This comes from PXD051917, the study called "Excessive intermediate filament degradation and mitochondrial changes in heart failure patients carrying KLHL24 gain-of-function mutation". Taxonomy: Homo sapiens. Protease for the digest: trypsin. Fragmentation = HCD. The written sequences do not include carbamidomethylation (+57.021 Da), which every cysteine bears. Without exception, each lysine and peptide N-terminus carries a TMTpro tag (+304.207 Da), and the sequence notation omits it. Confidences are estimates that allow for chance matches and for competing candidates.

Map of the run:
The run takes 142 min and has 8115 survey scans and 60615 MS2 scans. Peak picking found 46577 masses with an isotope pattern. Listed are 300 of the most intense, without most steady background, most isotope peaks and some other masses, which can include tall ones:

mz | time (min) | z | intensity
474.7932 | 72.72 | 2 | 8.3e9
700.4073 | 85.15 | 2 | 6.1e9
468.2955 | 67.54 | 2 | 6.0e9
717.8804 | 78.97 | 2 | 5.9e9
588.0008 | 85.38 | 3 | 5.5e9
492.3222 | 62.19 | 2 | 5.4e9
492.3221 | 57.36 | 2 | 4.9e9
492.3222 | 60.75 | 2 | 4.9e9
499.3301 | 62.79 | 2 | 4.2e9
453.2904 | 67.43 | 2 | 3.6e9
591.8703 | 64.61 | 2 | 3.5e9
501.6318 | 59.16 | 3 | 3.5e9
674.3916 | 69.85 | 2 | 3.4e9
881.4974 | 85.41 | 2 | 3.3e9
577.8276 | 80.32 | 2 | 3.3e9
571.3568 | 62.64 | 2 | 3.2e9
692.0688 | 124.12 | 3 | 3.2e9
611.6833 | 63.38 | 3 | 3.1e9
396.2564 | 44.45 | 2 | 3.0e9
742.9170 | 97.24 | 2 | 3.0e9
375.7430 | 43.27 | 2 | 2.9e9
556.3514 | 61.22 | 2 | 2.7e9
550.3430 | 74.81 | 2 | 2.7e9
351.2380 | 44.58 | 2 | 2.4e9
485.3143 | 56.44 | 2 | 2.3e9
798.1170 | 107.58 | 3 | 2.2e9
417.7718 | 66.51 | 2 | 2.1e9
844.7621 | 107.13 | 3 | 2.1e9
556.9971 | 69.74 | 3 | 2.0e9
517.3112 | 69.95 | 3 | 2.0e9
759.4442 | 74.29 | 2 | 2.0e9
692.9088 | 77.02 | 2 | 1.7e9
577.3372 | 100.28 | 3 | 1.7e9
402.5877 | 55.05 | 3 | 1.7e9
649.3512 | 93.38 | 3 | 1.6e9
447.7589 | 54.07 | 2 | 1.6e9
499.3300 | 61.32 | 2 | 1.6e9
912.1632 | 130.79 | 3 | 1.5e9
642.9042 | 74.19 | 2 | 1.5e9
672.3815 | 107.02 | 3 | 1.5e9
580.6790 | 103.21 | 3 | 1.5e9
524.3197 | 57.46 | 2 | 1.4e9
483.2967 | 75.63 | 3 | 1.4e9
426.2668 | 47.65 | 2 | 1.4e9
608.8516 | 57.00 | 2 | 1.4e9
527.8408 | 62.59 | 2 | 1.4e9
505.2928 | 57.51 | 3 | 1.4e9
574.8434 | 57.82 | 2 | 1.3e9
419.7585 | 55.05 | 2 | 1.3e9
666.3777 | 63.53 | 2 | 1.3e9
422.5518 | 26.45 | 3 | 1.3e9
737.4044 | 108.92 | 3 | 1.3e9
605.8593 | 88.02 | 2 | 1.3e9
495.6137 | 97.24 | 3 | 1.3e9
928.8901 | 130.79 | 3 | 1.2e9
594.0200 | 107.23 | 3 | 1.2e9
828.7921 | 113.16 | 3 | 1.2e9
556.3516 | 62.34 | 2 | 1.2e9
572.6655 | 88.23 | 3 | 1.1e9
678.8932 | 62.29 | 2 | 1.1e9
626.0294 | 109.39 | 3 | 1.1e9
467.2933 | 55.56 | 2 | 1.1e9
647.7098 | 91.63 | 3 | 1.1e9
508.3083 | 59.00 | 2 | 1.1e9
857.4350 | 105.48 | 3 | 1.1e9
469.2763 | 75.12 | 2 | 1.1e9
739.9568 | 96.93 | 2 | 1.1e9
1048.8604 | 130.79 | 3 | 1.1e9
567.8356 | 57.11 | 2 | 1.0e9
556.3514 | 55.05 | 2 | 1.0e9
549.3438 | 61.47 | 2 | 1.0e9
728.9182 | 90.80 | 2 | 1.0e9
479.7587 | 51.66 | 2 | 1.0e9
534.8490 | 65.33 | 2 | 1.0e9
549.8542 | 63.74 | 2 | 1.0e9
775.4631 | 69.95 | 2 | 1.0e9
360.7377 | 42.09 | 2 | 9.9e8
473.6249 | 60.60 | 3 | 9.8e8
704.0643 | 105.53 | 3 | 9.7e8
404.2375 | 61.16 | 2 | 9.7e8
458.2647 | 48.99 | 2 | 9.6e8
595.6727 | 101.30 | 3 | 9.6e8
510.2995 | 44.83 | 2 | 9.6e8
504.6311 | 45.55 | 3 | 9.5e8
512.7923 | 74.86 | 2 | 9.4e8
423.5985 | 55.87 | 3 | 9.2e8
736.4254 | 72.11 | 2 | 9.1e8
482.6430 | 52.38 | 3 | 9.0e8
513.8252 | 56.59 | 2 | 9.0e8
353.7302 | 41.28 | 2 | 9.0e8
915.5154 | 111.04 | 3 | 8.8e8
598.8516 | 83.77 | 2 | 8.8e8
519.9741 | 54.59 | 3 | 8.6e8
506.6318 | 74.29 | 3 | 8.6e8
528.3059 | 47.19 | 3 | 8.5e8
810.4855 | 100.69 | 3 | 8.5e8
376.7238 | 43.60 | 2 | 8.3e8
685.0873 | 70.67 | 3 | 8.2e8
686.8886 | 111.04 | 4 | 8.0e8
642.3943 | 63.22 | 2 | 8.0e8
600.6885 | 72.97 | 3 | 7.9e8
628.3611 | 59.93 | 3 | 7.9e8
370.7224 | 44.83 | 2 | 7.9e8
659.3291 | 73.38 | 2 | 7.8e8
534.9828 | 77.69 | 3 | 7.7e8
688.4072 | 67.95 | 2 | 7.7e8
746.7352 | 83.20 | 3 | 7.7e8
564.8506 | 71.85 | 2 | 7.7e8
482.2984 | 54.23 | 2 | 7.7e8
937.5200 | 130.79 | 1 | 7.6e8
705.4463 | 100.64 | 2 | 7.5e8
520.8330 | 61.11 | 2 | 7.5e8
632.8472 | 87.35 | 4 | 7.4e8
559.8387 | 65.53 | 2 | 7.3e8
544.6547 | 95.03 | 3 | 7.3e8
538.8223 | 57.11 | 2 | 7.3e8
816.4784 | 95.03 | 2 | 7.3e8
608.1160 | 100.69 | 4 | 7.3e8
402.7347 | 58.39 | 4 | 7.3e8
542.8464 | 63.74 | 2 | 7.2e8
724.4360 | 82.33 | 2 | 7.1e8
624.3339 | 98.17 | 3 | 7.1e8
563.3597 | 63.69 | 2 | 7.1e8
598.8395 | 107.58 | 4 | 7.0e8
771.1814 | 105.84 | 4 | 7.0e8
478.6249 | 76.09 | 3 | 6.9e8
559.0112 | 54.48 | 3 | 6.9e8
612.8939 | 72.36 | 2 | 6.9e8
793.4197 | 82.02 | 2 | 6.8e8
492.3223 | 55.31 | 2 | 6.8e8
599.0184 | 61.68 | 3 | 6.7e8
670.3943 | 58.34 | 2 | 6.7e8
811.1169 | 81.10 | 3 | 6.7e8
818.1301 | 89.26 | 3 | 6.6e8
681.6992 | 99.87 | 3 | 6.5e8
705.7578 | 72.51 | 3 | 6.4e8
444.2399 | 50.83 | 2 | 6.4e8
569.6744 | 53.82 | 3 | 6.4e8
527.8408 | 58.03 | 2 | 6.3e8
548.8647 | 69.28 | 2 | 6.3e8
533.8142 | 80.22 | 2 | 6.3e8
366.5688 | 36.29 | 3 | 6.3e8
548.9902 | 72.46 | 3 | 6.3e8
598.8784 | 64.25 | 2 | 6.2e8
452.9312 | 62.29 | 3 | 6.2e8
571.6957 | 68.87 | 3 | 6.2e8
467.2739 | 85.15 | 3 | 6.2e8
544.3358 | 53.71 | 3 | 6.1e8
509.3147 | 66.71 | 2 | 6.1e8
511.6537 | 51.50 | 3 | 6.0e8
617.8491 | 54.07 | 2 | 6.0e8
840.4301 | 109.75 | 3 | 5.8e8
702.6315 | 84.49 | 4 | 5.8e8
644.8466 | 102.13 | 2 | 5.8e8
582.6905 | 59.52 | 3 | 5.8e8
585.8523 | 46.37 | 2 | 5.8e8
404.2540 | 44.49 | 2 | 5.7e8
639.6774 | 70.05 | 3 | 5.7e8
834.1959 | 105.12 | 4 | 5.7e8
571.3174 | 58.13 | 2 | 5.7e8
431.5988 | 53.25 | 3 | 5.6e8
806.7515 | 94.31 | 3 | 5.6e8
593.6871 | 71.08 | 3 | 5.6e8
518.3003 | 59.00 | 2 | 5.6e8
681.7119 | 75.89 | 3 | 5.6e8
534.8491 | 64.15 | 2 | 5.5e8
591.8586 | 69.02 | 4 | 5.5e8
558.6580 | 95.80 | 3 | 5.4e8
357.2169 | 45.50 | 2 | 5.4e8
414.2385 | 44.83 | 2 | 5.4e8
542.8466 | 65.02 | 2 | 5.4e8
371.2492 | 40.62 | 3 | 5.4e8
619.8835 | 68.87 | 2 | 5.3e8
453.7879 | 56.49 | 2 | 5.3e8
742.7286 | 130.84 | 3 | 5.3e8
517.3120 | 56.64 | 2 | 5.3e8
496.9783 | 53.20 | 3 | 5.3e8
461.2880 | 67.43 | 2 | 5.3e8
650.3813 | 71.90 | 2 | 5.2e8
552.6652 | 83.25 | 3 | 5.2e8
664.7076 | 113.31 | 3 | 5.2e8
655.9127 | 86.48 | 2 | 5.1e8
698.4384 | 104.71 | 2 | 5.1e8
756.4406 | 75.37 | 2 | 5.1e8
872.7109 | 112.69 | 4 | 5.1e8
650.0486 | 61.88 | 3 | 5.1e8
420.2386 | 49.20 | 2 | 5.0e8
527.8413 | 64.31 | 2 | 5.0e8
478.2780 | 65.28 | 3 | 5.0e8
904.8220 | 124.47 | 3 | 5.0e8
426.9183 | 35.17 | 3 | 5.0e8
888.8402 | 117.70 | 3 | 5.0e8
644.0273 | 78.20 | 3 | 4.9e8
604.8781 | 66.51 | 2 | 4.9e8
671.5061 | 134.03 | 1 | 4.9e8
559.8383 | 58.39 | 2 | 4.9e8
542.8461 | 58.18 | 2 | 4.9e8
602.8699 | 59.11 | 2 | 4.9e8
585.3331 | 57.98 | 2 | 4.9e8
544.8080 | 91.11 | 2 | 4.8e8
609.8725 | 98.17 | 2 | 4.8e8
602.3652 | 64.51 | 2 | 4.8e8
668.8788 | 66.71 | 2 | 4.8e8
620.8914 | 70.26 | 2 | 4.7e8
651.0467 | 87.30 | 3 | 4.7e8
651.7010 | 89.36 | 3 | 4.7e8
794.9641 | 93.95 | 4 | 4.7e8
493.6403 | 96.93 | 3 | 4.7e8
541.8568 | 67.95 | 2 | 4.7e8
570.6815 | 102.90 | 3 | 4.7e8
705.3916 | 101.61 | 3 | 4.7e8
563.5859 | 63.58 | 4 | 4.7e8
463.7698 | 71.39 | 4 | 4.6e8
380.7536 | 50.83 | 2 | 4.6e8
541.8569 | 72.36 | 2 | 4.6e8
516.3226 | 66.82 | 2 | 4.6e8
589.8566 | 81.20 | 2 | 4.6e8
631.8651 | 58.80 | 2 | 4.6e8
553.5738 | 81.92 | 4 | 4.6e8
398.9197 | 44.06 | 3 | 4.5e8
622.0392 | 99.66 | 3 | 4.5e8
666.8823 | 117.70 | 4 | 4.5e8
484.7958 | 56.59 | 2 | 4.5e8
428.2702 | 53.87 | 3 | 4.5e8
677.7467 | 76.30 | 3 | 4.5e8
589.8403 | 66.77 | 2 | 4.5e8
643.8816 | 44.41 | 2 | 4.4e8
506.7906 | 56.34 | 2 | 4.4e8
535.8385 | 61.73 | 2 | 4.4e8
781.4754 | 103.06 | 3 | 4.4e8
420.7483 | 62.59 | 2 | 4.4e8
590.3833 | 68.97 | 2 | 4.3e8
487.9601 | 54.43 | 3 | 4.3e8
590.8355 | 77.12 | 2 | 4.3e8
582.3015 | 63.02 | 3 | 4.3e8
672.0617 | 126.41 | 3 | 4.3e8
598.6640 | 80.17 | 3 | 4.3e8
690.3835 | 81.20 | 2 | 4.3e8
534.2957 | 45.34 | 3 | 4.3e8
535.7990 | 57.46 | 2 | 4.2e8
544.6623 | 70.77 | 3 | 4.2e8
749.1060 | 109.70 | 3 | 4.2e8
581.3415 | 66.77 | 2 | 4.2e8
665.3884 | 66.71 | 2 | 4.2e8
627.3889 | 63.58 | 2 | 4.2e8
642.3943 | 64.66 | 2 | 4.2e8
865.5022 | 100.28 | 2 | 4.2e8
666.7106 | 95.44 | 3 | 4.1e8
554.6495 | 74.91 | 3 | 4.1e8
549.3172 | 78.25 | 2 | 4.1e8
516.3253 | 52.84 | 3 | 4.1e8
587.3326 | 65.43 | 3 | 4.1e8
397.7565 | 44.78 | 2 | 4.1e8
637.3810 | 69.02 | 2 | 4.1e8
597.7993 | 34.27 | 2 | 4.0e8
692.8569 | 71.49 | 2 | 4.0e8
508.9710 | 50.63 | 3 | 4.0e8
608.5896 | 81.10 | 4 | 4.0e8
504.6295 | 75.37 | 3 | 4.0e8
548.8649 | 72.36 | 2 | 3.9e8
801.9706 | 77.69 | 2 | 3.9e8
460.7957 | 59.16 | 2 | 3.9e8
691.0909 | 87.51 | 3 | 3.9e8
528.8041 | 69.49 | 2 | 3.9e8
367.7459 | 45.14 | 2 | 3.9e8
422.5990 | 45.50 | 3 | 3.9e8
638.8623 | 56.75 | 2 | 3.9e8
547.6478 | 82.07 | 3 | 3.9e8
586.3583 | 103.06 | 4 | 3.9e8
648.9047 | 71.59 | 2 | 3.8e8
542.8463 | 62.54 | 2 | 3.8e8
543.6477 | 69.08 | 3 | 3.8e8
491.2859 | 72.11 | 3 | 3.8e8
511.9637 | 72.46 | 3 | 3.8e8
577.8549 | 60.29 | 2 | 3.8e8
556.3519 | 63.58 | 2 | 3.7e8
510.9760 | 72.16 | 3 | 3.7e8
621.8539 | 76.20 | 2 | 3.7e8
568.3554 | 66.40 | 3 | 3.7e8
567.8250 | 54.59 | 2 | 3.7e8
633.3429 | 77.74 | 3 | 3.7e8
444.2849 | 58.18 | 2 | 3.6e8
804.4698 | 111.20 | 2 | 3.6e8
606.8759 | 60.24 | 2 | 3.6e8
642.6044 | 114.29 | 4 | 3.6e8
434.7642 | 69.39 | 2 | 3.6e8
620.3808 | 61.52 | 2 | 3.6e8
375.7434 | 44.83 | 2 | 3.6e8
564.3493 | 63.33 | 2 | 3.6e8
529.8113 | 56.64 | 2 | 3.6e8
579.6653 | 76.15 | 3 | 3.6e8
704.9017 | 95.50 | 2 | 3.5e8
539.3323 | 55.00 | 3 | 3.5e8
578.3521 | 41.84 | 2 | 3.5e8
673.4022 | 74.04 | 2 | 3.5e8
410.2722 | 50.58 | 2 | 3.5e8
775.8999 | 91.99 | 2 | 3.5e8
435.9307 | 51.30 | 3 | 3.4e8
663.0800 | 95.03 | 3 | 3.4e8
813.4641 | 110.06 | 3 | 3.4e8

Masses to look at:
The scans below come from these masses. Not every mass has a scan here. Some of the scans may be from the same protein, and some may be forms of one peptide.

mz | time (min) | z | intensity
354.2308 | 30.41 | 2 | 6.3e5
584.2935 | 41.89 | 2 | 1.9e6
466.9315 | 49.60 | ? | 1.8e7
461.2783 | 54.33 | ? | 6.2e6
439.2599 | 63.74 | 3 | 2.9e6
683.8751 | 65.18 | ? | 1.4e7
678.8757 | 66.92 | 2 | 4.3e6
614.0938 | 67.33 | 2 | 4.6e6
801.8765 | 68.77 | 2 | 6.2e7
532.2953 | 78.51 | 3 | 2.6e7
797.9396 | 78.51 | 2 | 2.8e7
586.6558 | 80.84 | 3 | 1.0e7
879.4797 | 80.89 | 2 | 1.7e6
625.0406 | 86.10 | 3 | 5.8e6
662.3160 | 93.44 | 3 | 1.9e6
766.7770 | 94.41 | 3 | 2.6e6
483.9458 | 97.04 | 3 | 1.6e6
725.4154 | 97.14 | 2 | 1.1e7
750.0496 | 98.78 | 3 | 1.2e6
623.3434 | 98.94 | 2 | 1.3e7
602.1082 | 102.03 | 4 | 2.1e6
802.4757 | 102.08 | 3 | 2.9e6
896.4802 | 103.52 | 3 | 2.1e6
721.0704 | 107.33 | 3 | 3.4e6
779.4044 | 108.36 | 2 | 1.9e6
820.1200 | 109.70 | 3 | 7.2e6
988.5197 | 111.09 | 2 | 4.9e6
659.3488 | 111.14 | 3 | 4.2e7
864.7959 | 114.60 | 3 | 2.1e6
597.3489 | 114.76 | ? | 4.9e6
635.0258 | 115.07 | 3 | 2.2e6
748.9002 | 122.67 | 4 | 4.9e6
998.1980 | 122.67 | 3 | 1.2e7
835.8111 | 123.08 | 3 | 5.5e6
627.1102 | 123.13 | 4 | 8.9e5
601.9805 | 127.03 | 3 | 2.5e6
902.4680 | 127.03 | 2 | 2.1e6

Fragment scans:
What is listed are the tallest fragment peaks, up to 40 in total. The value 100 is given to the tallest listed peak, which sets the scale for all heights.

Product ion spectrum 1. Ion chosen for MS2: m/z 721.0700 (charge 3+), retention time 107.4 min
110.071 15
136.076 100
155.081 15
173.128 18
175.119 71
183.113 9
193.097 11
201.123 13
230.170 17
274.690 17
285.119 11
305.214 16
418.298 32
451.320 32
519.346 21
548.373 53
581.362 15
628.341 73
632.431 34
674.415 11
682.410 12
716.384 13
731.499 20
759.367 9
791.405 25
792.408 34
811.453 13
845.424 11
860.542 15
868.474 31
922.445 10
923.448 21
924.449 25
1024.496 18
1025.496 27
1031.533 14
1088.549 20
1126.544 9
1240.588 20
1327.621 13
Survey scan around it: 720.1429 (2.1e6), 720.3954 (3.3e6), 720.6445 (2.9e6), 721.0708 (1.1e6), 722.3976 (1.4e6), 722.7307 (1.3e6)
Leading candidate: ITIVENVGSVEGLAYHR
Estimated probability: 99%
Fragment assignments: 110.071 imm. H, 136.076 imm. Y, 175.119 y1, 305.214 whole tag, 418.298 b1, 519.346 b2, 632.431 b3, 716.384 y6, 731.499 b4, 845.424 y7, 860.542 b5, 1031.533 y9, 1088.549 y10

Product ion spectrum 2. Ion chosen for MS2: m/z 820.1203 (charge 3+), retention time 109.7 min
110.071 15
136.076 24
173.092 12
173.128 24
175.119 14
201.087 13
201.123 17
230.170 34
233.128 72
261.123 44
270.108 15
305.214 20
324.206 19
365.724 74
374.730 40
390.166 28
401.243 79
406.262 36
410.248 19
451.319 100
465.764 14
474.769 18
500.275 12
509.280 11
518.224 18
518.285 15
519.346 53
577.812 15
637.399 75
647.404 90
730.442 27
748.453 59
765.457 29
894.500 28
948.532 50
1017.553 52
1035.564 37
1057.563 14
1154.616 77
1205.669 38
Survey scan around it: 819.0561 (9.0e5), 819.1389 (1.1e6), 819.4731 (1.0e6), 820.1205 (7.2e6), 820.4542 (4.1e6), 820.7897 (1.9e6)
Leading candidate: TIQTAESLGVPYEQWK
Estimated probability: 99%
Fragment assignments: 136.076 imm. Y, 173.092 int TA, 173.128 int SL-CO, 201.087 int AE, 201.123 int SL, 233.128 int PY-CO, 261.123 int PY, 305.214 whole tag, 390.166 int PYE, 406.262 b1, 451.319 y1, 518.224 int PYEQ, 519.346 b2, 577.812 y6²⁺, 637.399 y2, 647.404 b3, 730.442 b4-H2O, 748.453 b4, 765.457 y3, 894.500 y4, 948.532 b6, 1017.553 b7-H2O, 1035.564 b7, 1057.563 y5, 1154.616 y6, 1205.669 b9

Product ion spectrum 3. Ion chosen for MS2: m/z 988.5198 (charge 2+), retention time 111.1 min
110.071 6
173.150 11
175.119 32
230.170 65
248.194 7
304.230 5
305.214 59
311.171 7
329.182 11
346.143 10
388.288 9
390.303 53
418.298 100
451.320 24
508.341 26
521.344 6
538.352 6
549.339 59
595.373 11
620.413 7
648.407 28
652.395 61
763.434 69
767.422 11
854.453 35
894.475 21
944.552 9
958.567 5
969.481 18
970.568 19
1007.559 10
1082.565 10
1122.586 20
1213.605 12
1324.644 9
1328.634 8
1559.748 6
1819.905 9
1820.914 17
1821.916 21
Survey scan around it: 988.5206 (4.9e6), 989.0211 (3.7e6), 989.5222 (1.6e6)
Leading candidate: IMVDMLDSDGSGK
Estimated probability: 99%
Fragment assignments: 305.214 whole tag, 346.143 int MVD, 390.303 a1, 418.298 b1, 451.320 y1, 508.341 y2, 521.344 a2, 549.339 b2, 595.373 y3, 620.413 a3, 648.407 b3, 652.395 y4, 763.434 b4, 767.422 y5, 854.453 y6, 894.475 b5, 969.481 y7, 1007.559 b6, 1082.565 y8, 1122.586 b7, 1213.605 y9, 1324.644 b9, 1328.634 y10

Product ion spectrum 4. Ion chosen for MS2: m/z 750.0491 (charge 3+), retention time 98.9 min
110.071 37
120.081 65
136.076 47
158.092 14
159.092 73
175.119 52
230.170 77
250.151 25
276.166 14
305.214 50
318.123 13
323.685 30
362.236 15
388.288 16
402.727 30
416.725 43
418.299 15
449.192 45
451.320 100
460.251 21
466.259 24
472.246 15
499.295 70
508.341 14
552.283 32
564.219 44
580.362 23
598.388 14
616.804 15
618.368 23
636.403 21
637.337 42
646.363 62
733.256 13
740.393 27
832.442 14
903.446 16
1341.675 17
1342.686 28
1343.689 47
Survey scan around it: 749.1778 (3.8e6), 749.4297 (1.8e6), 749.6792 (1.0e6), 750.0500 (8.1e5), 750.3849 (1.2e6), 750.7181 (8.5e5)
Leading candidate: GHFWVGDELYCEK
Estimated probability: 99%
Fragment assignments: 110.071 imm. H, 120.081 imm. F, 136.076 imm. Y, 159.092 imm. W, 250.151 b2²⁺, 305.214 whole tag, 323.685 b3²⁺, 362.236 b1, 416.725 b4²⁺, 451.320 y1, 466.259 b5²⁺, 499.295 b2, 552.283 b7²⁺, 580.362 y2, 616.804 b8²⁺, 618.368 a3, 646.363 b3, 740.393 y3, 832.442 b4

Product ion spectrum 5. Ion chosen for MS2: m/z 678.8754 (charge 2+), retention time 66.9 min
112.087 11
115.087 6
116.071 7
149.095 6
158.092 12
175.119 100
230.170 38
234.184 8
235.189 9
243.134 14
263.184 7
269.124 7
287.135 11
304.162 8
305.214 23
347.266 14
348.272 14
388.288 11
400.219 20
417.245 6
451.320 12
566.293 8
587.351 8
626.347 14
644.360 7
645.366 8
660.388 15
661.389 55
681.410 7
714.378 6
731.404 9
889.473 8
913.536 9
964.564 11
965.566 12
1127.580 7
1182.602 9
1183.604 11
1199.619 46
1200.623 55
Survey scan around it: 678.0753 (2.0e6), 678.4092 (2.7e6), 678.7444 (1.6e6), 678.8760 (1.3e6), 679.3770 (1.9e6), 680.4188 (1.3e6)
Leading candidate: YSAPATLSSR
Estimated probability: 90%
Fragment assignments: 112.087 imm. R-NH3, 158.092 y1-NH3, 175.119 y1, 305.214 whole tag, 626.347 b3, 714.378 y7-NH3, 731.404 y7, 889.473 y9

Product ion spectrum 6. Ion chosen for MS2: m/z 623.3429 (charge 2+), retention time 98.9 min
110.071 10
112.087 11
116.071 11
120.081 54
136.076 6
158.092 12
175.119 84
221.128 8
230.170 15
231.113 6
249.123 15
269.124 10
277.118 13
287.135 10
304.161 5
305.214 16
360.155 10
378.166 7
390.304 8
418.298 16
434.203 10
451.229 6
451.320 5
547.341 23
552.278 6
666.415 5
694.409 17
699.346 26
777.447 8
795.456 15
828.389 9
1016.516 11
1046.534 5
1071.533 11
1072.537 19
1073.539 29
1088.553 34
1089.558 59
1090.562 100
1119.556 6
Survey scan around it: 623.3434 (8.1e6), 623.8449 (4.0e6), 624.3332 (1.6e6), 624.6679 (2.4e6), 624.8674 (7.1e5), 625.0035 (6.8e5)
Leading candidate: IEFTFER
Estimated probability: 99%
Fragment assignments: 112.087 imm. R-NH3, 120.081 imm. F, 158.092 y1-NH3, 175.119 y1, 221.128 int FT-CO, 231.113 int FT-H2O, 249.123 int FT, 277.118 int EF, 287.135 y2-NH3, 304.161 y2, 305.214 whole tag, 360.155 int EFT-H2O, 378.166 int EFT, 390.304 a1, 418.298 b1, 434.203 y3-NH3, 451.229 y3, 547.341 b2, 552.278 y4, 666.415 a3, 694.409 b3, 699.346 y5, 777.447 b4-H2O, 795.456 b4, 828.389 y6

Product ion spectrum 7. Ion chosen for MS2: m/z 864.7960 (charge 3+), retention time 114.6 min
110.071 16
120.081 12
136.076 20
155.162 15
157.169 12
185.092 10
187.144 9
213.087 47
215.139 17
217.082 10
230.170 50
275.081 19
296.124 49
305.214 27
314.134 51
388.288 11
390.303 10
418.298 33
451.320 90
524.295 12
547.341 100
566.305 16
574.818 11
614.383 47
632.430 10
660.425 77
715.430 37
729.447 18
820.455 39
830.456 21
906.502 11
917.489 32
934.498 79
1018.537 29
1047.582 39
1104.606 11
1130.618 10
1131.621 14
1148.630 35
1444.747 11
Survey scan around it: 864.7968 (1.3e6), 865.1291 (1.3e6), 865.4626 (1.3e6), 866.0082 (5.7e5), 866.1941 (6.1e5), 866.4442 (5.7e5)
Leading candidate: LEICNLTPDTLTSDTYK
Estimated probability: 99%
Fragment assignments: 136.076 imm. Y, 185.092 int PD-CO, 187.144 int LT-CO, 213.087 int PD, 215.139 int LT, 217.082 int DT, 275.081 int CN, 296.124 int TPD-H2O, 305.214 whole tag, 314.134 int TPD, 390.303 a1, 418.298 b1, 451.320 y1, 547.341 b2, 614.383 y2, 632.430 a3, 660.425 b3, 715.430 y3, 820.455 b4, 830.456 y4, 906.502 a5, 917.489 y5, 934.498 b5, 1018.537 y6, 1047.582 b6, 1130.618 b7-H2O, 1131.621 y7, 1148.630 b7, 1444.747 y10

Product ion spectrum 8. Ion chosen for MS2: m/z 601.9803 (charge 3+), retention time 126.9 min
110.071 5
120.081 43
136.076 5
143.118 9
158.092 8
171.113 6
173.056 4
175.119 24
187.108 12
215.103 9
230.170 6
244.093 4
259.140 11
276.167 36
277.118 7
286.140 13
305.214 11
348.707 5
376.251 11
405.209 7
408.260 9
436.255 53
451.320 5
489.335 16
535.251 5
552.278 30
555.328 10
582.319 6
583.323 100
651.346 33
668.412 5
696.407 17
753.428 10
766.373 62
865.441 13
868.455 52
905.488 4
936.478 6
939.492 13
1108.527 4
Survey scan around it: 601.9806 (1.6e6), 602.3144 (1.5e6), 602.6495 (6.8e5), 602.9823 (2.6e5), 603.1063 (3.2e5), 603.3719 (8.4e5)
Leading candidate: MFLGDAVDVFETR
Estimated probability: 99%
Fragment assignments: 120.081 imm. F, 143.118 int LG-CO, 158.092 y1-NH3, 171.113 int LG, 173.056 int GD, 175.119 y1, 187.108 int VD-CO, 215.103 int VD, 244.093 int GDA, 259.140 y2-NH3, 276.167 y2, 277.118 int FE, 286.140 int LGD, 305.214 whole tag, 405.209 y3, 408.260 a1, 436.255 b1, 535.251 y4-NH3, 552.278 y4, 555.328 a2, 583.323 b2, 651.346 y5, 668.412 a3, 696.407 b3, 753.428 b4, 766.373 y6, 865.441 y7, 868.455 b5, 936.478 y8, 939.492 b6, 1108.527 y10

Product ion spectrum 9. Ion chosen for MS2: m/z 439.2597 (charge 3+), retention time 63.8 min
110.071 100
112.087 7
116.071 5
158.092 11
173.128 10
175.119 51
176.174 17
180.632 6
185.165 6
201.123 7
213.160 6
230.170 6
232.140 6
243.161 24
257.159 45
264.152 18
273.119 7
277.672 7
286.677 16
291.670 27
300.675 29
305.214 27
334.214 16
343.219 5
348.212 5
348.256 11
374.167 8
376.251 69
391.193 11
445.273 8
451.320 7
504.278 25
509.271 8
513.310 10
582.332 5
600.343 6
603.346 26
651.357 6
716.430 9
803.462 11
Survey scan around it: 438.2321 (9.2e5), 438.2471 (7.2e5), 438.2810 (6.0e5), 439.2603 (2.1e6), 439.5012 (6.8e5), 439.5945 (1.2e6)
Leading candidate: AHSLVLTDR
Estimated probability: 99%
Fragment assignments: 110.071 imm. H, 112.087 imm. R-NH3, 158.092 y1-NH3, 173.128 int SL-CO, 175.119 y1, 185.165 int LV-CO, 201.123 int SL, 213.160 int LV, 257.159 b2²⁺, 273.119 y2-NH3, 291.670 b3-H2O²⁺, 300.675 b3²⁺, 305.214 whole tag, 348.212 b4-H2O²⁺, 348.256 a1, 374.167 y3-NH3, 376.251 b1, 391.193 y3, 504.278 y4, 513.310 b2, 582.332 b3-H2O, 600.343 b3, 603.346 y5, 716.430 y6, 803.462 y7

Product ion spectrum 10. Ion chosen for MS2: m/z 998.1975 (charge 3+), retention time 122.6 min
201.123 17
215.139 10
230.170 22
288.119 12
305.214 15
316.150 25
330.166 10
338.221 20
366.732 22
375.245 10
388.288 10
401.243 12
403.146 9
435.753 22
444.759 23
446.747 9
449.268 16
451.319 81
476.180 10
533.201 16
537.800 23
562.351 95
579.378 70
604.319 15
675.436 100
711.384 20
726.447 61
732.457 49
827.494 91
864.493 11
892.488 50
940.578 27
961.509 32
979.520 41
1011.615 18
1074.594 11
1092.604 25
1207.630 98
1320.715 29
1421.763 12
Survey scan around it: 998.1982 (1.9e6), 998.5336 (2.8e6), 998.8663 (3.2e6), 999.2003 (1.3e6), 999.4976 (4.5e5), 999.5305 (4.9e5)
Leading candidate: GSLLGCSIDITSAADSEAITFQK
Estimated probability: 99%
Fragment assignments: 201.123 int SL, 215.139 int IT, 288.119 int SEA, 305.214 whole tag, 316.150 int SID, 330.166 int DIT, 403.146 int ADSE, 449.268 b2, 451.319 y1, 476.180 int CSID, 562.351 b3, 579.378 y2, 675.436 b4, 726.447 y3, 732.457 b5, 827.494 y4, 864.493 a6, 892.488 b6, 940.578 y5, 961.509 b7-H2O, 979.520 b7, 1011.615 y6, 1074.594 b8-H2O, 1092.604 b8, 1207.630 b9, 1320.715 b10, 1421.763 b11

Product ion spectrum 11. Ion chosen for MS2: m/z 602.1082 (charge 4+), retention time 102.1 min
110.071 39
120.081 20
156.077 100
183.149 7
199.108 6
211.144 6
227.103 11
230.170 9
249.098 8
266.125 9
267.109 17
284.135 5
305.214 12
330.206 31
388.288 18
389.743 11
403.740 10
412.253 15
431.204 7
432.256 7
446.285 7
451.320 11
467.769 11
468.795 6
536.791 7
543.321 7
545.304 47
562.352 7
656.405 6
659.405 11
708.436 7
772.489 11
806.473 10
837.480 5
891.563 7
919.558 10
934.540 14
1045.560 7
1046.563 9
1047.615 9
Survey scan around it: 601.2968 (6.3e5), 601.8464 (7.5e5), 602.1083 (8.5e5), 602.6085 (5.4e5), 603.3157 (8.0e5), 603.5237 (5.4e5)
Leading candidate: KFLEEQEITDLK
Estimated probability: 60%
Not ruled out: another sequence or form 40%
Fragment assignments: 120.081 imm. F, 305.214 whole tag, 451.320 y1

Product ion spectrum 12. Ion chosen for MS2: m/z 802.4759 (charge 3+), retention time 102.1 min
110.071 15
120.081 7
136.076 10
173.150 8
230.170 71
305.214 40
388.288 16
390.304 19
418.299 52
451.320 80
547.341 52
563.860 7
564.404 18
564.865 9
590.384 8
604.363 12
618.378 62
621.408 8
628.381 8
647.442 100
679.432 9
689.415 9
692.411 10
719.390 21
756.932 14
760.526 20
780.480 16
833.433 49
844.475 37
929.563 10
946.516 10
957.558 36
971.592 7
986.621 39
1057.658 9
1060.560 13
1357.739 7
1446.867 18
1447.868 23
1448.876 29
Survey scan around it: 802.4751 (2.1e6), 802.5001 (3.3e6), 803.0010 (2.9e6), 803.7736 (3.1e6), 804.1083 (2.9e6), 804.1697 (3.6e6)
Leading candidate: KFLEEQEITDLK
Estimated probability: 99%
Fragment assignments: 120.081 imm. F, 305.214 whole tag, 451.320 y1, 563.860 b4²⁺, 564.404 y2, 628.381 b5²⁺, 679.432 y3, 692.411 b6²⁺, 756.932 b7²⁺, 780.480 y4

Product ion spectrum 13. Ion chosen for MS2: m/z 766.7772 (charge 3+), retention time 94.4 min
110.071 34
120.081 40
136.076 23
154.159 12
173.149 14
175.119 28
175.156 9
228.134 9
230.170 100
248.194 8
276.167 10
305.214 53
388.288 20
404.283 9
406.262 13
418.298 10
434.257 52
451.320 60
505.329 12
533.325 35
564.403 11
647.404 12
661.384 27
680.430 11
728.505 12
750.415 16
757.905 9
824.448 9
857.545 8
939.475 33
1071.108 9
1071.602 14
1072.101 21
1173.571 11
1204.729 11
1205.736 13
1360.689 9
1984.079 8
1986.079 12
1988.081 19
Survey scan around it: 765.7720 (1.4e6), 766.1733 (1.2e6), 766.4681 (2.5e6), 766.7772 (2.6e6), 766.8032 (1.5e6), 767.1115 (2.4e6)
Leading candidate: EVQYDFSLEKK
Estimated probability: 99%
Fragment assignments: 120.081 imm. F, 136.076 imm. Y, 305.214 whole tag, 406.262 a1, 434.257 b1, 451.320 y1, 505.329 a2, 533.325 b2, 661.384 b3, 680.430 y6²⁺, 824.448 b4, 939.475 b5, 1173.571 b7

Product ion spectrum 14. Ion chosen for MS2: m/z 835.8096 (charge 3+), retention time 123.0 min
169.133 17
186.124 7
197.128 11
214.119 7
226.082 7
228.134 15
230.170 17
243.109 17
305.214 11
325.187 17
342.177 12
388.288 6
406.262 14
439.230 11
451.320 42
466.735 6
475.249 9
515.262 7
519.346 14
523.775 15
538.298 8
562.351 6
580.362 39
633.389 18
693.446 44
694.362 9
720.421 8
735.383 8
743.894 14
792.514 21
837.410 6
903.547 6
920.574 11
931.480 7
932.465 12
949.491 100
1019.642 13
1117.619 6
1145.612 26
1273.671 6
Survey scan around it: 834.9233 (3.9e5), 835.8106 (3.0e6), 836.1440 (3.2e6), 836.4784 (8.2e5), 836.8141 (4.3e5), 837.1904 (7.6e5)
Leading candidate: TLNSNDPVQNVVQVLEK
Estimated probability: 99%
Fragment assignments: 169.133 int PV-CO, 186.124 int NV-CO, 197.128 int PV, 214.119 int NV, 228.134 int LN, 243.109 int QN, 305.214 whole tag, 325.187 int PVQ, 342.177 int VQN, 406.262 b1, 439.230 int PVQN, 451.320 y1, 519.346 b2, 538.298 int PVQNV, 562.351 y2-H2O, 580.362 y2, 633.389 b3, 693.446 y3, 720.421 b4, 792.514 y4, 903.547 y5-NH3, 920.574 y5, 931.480 b6-H2O, 932.465 b6-NH3, 949.491 b6, 1019.642 y6, 1117.619 a8, 1145.612 b8, 1273.671 b9

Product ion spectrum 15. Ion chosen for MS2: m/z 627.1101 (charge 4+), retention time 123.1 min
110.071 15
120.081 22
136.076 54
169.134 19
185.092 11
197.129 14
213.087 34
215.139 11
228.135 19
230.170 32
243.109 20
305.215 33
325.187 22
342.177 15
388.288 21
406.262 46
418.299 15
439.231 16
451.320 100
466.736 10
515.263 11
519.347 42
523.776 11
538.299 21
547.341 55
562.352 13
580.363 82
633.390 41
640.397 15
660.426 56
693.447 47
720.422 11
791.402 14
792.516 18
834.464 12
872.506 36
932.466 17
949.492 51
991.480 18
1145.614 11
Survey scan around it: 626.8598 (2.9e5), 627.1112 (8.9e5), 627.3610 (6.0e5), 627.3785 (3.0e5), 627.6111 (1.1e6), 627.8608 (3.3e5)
The same neutral mass as scan 14, in a different charge state and at about the same time. Recurring here: that scan's b3, b4, b6, b8, y1, y2, y3 and y4.
Leading candidate: TLNSNDPVQNVVQVLEK
Estimated probability: 99%
Fragment assignments: 169.134 int PV-CO, 185.092 int DP-CO, 197.129 int PV, 213.087 int DP, 228.135 int LN, 243.109 int QN, 305.215 whole tag, 325.187 int PVQ, 342.177 int VQN, 406.262 b1, 439.231 int PVQN, 451.320 y1, 519.347 b2, 538.299 int PVQNV, 562.352 y2-H2O, 580.363 y2, 633.390 b3, 693.447 y3, 720.422 b4, 792.516 y4, 834.464 b5, 932.466 b6-NH3, 949.492 b6, 1145.614 b8

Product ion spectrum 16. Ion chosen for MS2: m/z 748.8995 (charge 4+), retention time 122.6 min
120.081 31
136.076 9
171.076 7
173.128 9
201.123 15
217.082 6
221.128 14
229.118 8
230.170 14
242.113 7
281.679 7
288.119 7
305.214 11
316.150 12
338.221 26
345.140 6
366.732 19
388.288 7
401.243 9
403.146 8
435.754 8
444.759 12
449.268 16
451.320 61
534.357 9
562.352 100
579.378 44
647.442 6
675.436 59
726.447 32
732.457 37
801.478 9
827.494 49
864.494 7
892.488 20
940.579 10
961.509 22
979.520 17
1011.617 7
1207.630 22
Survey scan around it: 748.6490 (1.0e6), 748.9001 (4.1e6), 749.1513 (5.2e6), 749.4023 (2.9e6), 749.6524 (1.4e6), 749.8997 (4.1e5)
The same neutral mass as scan 10, at another charge and at about the same time. The peaks in common include scan 10's b7, b9, y1, y2, y3, y4, y5 and y6.
Leading candidate: GSLLGCSIDITSAADSEAITFQK
Estimated probability: 99%
Fragment assignments: 120.081 imm. F, 173.128 int SL-CO, 201.123 int SL, 217.082 int SE, 229.118 int ID, 281.679 y2-NH3²⁺, 288.119 int SEA, 305.214 whole tag, 316.150 int SID, 345.140 int SAAD, 403.146 int ADSE, 449.268 b2, 451.320 y1, 534.357 a3, 562.352 b3, 579.378 y2, 647.442 a4, 675.436 b4, 726.447 y3, 732.457 b5, 827.494 y4, 864.494 a6, 892.488 b6, 940.579 y5, 961.509 b7-H2O, 979.520 b7, 1011.617 y6, 1207.630 b9

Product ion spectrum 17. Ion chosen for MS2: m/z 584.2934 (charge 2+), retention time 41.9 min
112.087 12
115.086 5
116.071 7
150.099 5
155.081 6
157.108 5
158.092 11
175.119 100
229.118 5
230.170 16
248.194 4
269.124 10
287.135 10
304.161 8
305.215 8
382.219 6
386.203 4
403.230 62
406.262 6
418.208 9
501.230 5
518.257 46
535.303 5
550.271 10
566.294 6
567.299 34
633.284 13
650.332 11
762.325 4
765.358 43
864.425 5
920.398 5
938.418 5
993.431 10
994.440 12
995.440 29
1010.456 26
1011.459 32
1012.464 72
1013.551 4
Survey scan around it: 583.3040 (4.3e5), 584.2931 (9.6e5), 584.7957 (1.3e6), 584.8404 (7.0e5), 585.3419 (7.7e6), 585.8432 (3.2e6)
Leading candidate: TEDDVER
Estimated probability: 99%
Fragment assignments: 112.087 imm. R-NH3, 157.108 y1-H2O, 158.092 y1-NH3, 175.119 y1, 229.118 int VE, 287.135 y2-NH3, 304.161 y2, 305.215 whole tag, 386.203 y3-NH3, 403.230 y3, 406.262 b1, 501.230 y4-NH3, 518.257 y4, 535.303 b2, 633.284 y5, 650.332 b3, 762.325 y6, 765.358 b4, 864.425 b5

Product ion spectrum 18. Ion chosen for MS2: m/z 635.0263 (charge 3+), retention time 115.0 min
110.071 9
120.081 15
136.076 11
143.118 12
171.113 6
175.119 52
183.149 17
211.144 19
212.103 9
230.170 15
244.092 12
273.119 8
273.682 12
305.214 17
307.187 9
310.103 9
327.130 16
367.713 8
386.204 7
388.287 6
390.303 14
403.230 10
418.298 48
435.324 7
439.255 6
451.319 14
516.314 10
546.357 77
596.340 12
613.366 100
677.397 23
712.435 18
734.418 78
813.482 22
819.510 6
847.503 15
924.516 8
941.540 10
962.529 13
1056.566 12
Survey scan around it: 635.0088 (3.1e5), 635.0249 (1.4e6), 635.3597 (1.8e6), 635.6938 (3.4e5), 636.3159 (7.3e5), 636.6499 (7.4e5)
Leading candidate: IQMGIDQTVPLLDR
Estimated probability: 99%
Fragment assignments: 143.118 int GI-CO, 171.113 int GI, 175.119 y1, 183.149 int PL-CO, 211.144 int PL, 244.092 int DQ, 273.119 y2-NH3, 305.214 whole tag, 307.187 y5²⁺, 386.204 y3-NH3, 390.303 a1, 403.230 y3, 418.298 b1, 439.255 int PLLD, 516.314 y4, 546.357 b2, 596.340 y5-NH3, 613.366 y5, 677.397 b3, 712.435 y6, 734.418 b4, 813.482 y7, 819.510 a5, 847.503 b5, 924.516 y8-NH3, 941.540 y8, 962.529 b6, 1056.566 y9

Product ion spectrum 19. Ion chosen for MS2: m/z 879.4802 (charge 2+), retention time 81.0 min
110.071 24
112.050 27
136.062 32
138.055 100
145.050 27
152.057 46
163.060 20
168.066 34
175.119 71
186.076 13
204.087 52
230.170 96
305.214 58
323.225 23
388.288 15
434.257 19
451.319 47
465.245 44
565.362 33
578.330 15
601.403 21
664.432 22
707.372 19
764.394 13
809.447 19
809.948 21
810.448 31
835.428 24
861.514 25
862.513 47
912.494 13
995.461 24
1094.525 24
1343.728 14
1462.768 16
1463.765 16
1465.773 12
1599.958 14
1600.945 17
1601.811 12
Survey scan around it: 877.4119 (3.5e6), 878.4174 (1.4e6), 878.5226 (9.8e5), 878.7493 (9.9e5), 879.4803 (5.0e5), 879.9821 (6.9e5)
Leading candidate: CLEGACVVNK
Estimated probability: 99%
Fragment assignments: 305.214 whole tag, 451.319 y1, 465.245 b1, 565.362 y2, 578.330 b2, 664.432 y3, 707.372 b3, 764.394 b4, 835.428 b5, 995.461 b6, 1094.525 b7

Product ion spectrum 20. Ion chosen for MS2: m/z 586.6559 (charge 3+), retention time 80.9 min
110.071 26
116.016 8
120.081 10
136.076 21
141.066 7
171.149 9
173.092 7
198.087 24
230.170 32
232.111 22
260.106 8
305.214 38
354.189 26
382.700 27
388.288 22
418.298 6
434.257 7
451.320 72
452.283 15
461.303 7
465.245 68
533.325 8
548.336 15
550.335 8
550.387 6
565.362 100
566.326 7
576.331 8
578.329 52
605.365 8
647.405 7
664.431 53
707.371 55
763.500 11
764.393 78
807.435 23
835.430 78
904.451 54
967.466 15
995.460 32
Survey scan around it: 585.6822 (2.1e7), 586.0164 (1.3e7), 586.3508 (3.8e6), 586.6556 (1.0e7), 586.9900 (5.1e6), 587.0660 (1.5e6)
The same neutral mass as scan 19, in a different charge state and at about the same time. Recurring here: that scan's b2, b3, b4, b5, b6, y1, y2 and y3.
Leading candidate: CLEGACVVNK
Estimated probability: 99%
Fragment assignments: 232.111 int CV-CO, 260.106 int CV, 305.214 whole tag, 451.320 y1, 465.245 b1, 548.336 y2-NH3, 550.335 a2, 565.362 y2, 578.329 b2, 647.405 y3-NH3, 664.431 y3, 707.371 b3, 763.500 y4, 764.393 b4, 807.435 a5, 835.430 b5, 967.466 a6, 995.460 b6

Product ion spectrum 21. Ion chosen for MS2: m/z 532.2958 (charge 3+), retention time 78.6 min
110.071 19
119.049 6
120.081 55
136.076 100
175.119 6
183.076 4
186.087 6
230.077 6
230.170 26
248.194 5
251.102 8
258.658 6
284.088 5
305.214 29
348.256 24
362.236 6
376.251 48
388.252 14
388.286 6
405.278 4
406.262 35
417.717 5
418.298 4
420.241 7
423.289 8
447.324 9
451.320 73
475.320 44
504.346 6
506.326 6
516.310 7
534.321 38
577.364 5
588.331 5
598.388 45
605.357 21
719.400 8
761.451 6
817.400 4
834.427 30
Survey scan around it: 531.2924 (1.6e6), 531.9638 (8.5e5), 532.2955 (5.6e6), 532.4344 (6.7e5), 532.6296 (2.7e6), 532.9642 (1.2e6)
Leading candidate: TQANDYFK
Estimated probability: 99%
Fragment assignments: 120.081 imm. F, 136.076 imm. Y, 186.087 int AN, 230.077 int ND, 305.214 whole tag, 406.262 b1, 451.320 y1, 506.326 a2, 516.310 b2-H2O, 534.321 b2, 577.364 a3, 588.331 b3-NH3, 598.388 y2, 605.357 b3, 719.400 b4, 761.451 y3, 817.400 b5-NH3, 834.427 b5

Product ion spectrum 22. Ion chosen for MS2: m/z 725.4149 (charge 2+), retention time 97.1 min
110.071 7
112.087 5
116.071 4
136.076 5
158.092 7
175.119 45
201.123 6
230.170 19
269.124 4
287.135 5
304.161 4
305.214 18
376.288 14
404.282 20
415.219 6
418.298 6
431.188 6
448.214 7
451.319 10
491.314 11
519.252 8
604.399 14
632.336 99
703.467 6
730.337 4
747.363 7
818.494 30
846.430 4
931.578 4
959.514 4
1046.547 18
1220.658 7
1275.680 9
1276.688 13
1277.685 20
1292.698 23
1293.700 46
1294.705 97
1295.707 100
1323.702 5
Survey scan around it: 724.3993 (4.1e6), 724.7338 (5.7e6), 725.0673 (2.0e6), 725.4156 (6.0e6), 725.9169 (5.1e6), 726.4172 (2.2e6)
Leading candidate: VSLVDLAGSER
Estimated probability: 99%
Fragment assignments: 112.087 imm. R-NH3, 158.092 y1-NH3, 175.119 y1, 201.123 int SL, 287.135 y2-NH3, 304.161 y2, 305.214 whole tag, 376.288 a1, 404.282 b1, 415.219 int SLVD, 431.188 y4-NH3, 448.214 y4, 491.314 b2, 519.252 y5, 604.399 b3, 632.336 y6, 703.467 b4, 730.337 y7-NH3, 747.363 y7, 818.494 b5, 846.430 y8, 931.578 b6, 959.514 y9, 1046.547 y10

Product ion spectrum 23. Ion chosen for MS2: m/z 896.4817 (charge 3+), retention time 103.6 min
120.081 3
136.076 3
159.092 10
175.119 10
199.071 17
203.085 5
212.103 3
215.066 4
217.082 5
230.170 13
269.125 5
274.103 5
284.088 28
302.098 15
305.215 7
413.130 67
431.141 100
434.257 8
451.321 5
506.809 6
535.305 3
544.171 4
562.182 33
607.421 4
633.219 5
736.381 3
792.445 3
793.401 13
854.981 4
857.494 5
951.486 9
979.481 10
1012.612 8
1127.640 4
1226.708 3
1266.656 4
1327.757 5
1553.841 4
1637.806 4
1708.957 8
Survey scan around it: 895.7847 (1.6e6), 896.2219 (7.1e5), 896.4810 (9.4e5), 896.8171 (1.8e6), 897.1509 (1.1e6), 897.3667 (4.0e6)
Leading candidate: ETGSGGWPNGLTVDYLEKR
Estimated probability: 99%
Fragment assignments: 136.076 imm. Y, 159.092 imm. W, 175.119 y1, 269.125 int PNG, 305.215 whole tag, 434.257 b1, 506.809 y5²⁺, 535.305 b2, 607.421 y2, 736.381 b5, 793.401 b6, 854.981 y12²⁺, 951.486 a7, 979.481 b7, 1012.612 y5, 1127.640 y6, 1226.708 y7, 1327.757 y8, 1708.957 y12

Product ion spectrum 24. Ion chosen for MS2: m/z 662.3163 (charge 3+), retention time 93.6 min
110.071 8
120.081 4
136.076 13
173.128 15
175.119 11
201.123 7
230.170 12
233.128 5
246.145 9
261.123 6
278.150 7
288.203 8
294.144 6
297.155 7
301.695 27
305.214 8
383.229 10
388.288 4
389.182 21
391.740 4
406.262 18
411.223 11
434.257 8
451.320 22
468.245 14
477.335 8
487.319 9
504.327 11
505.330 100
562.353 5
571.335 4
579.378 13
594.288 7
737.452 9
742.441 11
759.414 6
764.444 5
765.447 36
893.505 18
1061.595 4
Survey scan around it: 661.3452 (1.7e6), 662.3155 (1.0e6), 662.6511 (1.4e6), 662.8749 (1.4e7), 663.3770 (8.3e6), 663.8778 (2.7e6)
Leading candidate: ECVNCGAMSTPLWR
Estimated probability: 90%
Fragment assignments: 175.119 y1, 305.214 whole tag, 406.262 a1, 434.257 b1, 571.335 y4, 594.288 b2, 759.414 y6

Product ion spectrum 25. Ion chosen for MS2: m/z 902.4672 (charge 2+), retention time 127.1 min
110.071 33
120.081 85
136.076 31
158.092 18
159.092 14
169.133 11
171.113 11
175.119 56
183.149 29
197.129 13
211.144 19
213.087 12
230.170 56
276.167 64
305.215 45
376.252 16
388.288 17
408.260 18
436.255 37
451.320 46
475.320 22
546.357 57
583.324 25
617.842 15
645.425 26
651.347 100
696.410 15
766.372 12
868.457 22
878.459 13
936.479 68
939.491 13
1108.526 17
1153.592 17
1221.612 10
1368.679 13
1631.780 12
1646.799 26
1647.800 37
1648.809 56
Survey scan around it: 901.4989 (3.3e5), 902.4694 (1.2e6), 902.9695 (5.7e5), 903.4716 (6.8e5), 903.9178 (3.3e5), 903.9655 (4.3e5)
The same neutral mass as scan 8, in a different charge state and at about the same time. The peaks in common include that scan's b5, b6, y1, y2, y5, y6, y8 and y10.
Leading candidate: MFLGDAVDVFETR
Estimated probability: 99%
Fragment assignments: 120.081 imm. F, 158.092 y1-NH3, 171.113 int LG, 175.119 y1, 276.167 y2, 305.215 whole tag, 408.260 a1, 436.255 b1, 583.324 b2, 651.347 y5, 696.410 b3, 766.372 y6, 868.457 b5, 936.479 y8, 939.491 b6, 1108.526 y10, 1153.592 b8, 1221.612 y11, 1368.679 y12

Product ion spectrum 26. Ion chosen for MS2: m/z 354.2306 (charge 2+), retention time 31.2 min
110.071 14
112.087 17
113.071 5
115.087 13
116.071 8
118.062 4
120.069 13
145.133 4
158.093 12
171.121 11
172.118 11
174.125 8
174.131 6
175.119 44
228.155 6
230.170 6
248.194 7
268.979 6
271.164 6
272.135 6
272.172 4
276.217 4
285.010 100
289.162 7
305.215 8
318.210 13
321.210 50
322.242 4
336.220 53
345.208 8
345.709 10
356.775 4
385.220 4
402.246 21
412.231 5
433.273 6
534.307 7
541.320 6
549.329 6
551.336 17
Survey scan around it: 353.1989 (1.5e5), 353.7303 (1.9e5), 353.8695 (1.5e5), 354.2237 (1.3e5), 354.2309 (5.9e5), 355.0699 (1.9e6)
Leading candidate: no reliable match

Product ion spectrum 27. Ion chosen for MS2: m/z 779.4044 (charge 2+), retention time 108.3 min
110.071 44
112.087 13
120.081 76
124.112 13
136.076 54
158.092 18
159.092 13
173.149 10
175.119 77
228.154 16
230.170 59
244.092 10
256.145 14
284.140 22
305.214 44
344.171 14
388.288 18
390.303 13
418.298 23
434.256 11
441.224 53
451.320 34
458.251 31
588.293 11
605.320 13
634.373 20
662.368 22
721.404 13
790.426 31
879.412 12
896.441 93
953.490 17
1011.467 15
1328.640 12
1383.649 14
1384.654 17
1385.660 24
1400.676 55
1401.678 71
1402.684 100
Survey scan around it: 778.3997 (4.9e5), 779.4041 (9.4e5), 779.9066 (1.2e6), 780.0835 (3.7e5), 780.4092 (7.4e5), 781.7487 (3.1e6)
Leading candidate: LEDQYFPWR
Estimated probability: 99%
Fragment assignments: 112.087 imm. R-NH3, 120.081 imm. F, 136.076 imm. Y, 158.092 y1-NH3, 159.092 imm. W, 175.119 y1, 244.092 int DQ, 256.145 int PW-CO, 284.140 int PW, 305.214 whole tag, 344.171 y2-NH3, 390.303 a1, 418.298 b1, 441.224 y3-NH3, 458.251 y3, 588.293 y4-NH3, 605.320 y4, 634.373 a3, 662.368 b3, 790.426 b4, 879.412 y6-NH3, 896.441 y6, 953.490 b5, 1011.467 y7

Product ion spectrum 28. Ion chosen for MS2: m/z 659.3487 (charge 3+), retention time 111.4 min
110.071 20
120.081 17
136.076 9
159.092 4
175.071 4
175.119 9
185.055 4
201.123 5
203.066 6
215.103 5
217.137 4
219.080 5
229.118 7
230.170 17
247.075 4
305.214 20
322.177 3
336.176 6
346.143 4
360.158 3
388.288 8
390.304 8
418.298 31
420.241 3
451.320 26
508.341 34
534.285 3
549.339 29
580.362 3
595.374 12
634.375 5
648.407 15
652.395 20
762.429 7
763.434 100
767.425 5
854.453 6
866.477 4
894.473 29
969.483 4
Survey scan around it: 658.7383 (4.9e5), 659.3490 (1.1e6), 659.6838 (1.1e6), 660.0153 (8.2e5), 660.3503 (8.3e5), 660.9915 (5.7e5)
Same neutral mass as scan 3, in a different charge state and at about the same time. Recurring here: that scan's b5, y1, y2, y3, y4, y5, y6 and y7.
Leading candidate: IMVDMLDSDGSGK
Estimated probability: 99%
Fragment assignments: 175.071 int DS-CO, 185.055 int DS-H2O, 201.123 int LD-CO, 203.066 int DS, 215.103 int VD, 219.080 int DM-CO, 229.118 int LD, 247.075 int DM, 305.214 whole tag, 346.143 int MVD, 360.158 int DML, 390.304 a1, 418.298 b1, 451.320 y1, 508.341 y2, 549.339 b2, 595.374 y3, 648.407 b3, 652.395 y4, 763.434 b4, 767.425 y5, 854.453 y6, 866.477 a5, 894.473 b5, 969.483 y7

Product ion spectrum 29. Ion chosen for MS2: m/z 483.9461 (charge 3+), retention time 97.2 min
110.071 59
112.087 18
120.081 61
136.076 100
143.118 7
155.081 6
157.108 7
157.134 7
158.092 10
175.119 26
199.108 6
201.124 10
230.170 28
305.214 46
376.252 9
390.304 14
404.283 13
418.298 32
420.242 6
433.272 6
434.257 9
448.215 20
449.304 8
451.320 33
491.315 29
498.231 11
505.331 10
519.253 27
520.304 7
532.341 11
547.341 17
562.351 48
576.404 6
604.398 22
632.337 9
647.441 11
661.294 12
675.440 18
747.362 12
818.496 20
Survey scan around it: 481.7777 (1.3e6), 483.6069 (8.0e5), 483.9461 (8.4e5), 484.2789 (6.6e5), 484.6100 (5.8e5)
Same neutral mass as scan 22, in a different charge state and at about the same time. Recurring here: scan 22's b2, b3, b5, y1, y4, y5, y6 and y7.
Leading candidate: VSLVDLAGSER
Estimated probability: 99%
Fragment assignments: 112.087 imm. R-NH3, 157.108 y1-H2O, 158.092 y1-NH3, 175.119 y1, 305.214 whole tag, 404.283 b1, 448.215 y4, 491.315 b2, 519.253 y5, 576.404 a3, 604.398 b3, 632.337 y6, 747.362 y7, 818.496 b5

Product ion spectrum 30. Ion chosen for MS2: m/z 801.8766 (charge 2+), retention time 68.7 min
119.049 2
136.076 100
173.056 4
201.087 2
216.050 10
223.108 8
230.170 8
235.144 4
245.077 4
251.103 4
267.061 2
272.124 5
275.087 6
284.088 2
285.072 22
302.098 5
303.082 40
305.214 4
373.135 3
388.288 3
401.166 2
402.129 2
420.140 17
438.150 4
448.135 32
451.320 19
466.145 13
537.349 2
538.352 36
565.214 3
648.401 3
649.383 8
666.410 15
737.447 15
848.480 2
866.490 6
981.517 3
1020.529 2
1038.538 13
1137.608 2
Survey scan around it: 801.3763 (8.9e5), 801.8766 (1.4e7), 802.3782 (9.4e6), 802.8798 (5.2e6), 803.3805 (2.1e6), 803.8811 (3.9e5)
Leading candidate: none found

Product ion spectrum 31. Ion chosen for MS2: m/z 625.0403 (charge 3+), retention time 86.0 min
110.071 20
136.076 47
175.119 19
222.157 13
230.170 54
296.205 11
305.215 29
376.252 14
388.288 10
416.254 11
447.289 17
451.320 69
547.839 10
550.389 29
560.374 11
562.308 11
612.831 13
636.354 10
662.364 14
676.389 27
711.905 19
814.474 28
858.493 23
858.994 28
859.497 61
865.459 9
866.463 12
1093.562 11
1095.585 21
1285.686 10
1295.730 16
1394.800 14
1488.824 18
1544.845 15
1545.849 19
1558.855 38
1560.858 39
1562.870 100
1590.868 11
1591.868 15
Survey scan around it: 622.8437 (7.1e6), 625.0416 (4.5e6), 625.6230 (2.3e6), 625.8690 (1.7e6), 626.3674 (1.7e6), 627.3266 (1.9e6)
Leading candidate: AALRDYETVVK
Estimated probability: 99%
Fragment assignments: 136.076 imm. Y, 305.215 whole tag, 376.252 b1, 416.254 b5²⁺, 447.289 b2, 451.320 y1, 550.389 y2, 560.374 b3, 562.308 b7²⁺, 612.831 b8²⁺, 662.364 b9²⁺, 711.905 b10²⁺, 814.474 b5-NH3, 1295.730 y8-H2O

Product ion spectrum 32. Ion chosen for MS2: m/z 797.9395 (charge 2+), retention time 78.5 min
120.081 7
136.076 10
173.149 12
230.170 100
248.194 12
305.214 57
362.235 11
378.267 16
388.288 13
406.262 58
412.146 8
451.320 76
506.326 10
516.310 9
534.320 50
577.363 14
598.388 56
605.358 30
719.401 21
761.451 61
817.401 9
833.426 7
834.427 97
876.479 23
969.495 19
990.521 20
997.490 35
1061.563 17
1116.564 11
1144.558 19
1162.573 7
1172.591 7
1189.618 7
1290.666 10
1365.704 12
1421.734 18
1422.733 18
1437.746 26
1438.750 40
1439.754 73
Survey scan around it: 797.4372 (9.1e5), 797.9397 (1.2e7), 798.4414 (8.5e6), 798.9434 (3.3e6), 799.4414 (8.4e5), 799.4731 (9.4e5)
Same neutral mass as scan 21, in a different charge state and at about the same time. The peaks in common include scan 21's b1, b2, b3, b4, b5, y1, y2 and y3.
Leading candidate: TQANDYFK
Estimated probability: 99%
Fragment assignments: 120.081 imm. F, 136.076 imm. Y, 305.214 whole tag, 378.267 a1, 406.262 b1, 451.320 y1, 506.326 a2, 516.310 b2-H2O, 534.320 b2, 577.363 a3, 598.388 y2, 605.358 b3, 719.401 b4, 761.451 y3, 817.401 b5-NH3, 834.427 b5, 876.479 y4, 969.495 a6, 990.521 y5, 997.490 b6, 1061.563 y6, 1116.564 a7, 1144.558 b7, 1172.591 y7-NH3, 1189.618 y7

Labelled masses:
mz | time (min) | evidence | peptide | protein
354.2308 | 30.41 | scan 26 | unknown | -
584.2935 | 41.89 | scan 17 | TEDDVER | KIF13A
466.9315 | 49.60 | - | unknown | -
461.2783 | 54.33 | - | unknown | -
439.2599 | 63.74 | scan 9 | AHSLVLTDR | RCC1L
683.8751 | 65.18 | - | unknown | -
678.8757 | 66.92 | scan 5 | YSAPATLSSR | PDLIM2
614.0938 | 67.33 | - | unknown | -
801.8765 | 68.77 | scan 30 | unknown | -
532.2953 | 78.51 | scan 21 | TQANDYFK | PPP5C
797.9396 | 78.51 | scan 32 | TQANDYFK | PPP5C
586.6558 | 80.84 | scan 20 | CLEGACVVNK | LRP1
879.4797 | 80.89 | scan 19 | CLEGACVVNK | LRP1
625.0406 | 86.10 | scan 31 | AALRDYETVVK | PPP5C
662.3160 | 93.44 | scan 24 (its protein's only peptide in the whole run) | ECVNCGAMSTPLWR | GATA4 (rests on one peptide)
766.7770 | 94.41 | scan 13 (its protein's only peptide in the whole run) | EVQYDFSLEKK | UBAP1 (rests on one peptide)
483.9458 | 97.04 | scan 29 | VSLVDLAGSER | KIF13A
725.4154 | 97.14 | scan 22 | VSLVDLAGSER | KIF13A
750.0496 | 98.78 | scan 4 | GHFWVGDELYCEK | PDLIM2
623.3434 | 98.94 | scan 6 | IEFTFER | AP1G1
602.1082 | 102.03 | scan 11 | KFLEEQEITDLK (uncertain) | PFKFB2, if the peptide is right
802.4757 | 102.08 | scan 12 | KFLEEQEITDLK | PFKFB2
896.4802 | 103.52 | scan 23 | ETGSGGWPNGLTVDYLEKR | LRP1
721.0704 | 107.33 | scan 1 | ITIVENVGSVEGLAYHR | LRP1
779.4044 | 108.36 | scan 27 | LEDQYFPWR | RCC1L
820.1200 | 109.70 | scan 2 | TIQTAESLGVPYEQWK | PFKFB2
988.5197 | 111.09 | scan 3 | IMVDMLDSDGSGK | CAPN2
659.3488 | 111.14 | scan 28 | IMVDMLDSDGSGK | CAPN2
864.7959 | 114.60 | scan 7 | LEICNLTPDTLTSDTYK | CAPN2
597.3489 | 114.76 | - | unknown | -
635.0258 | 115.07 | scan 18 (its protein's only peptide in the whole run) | IQMGIDQTVPLLDR | BORCS5 (rests on one peptide)
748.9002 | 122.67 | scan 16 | GSLLGCSIDITSAADSEAITFQK | CAPN2
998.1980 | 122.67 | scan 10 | GSLLGCSIDITSAADSEAITFQK | CAPN2
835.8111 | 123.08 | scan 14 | TLNSNDPVQNVVQVLEK | KIF13A
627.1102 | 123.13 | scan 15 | TLNSNDPVQNVVQVLEK | KIF13A
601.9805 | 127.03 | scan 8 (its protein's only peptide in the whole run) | MFLGDAVDVFETR | NUP58 (rests on one peptide)
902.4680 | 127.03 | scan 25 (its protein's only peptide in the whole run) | MFLGDAVDVFETR | NUP58 (rests on one peptide)

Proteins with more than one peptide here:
- Scans 1, 19, 20 and 23: 3 peptides of Prolow-density lipoprotein receptor-related protein 1 (LRP1, Q07954). These scans cover residues 1429-1447, 2276-2292 and 4347-4356 of its 4544 residues.
- Scans 2 and 12: 2 peptides of 6-phosphofructo-2-kinase/fructose-2,6-bisphosphatase 2 (PFKFB2, O60825). These scans cover residues 287-298 and 307-322 of its 505 residues. Scan 11 may belong here too.
- Scans 3, 7, 10, 16 and 28: 3 peptides of Calpain-2 catalytic subunit (CAPN2, P17655). These scans cover residues 235-257, 338-354 and 579-591 of its 700 residues.
- Scans 4 and 5: 2 peptides of PDZ and LIM domain protein 2 (PDLIM2, Q96JY6). These scans cover residues 324-336 and 342-351 of its 352 residues.
- Scans 9 and 27: 2 peptides of RCC1-like G exchanging factor-like protein (RCC1L, Q96I51). These scans cover residues 184-192 and 431-439 of its 464 residues.
- Scans 14, 15, 17, 22 and 29: 3 peptides of Kinesin-like protein KIF13A (KIF13A, Q9H1H9). These scans cover residues 248-258, 591-607 and 1123-1129 of its 1805 residues.
- Scans 21, 31 and 32: 2 peptides of Serine/threonine-protein phosphatase 5 (PPP5C, P53041). These scans cover residues 33-40 and 114-124 of its 499 residues.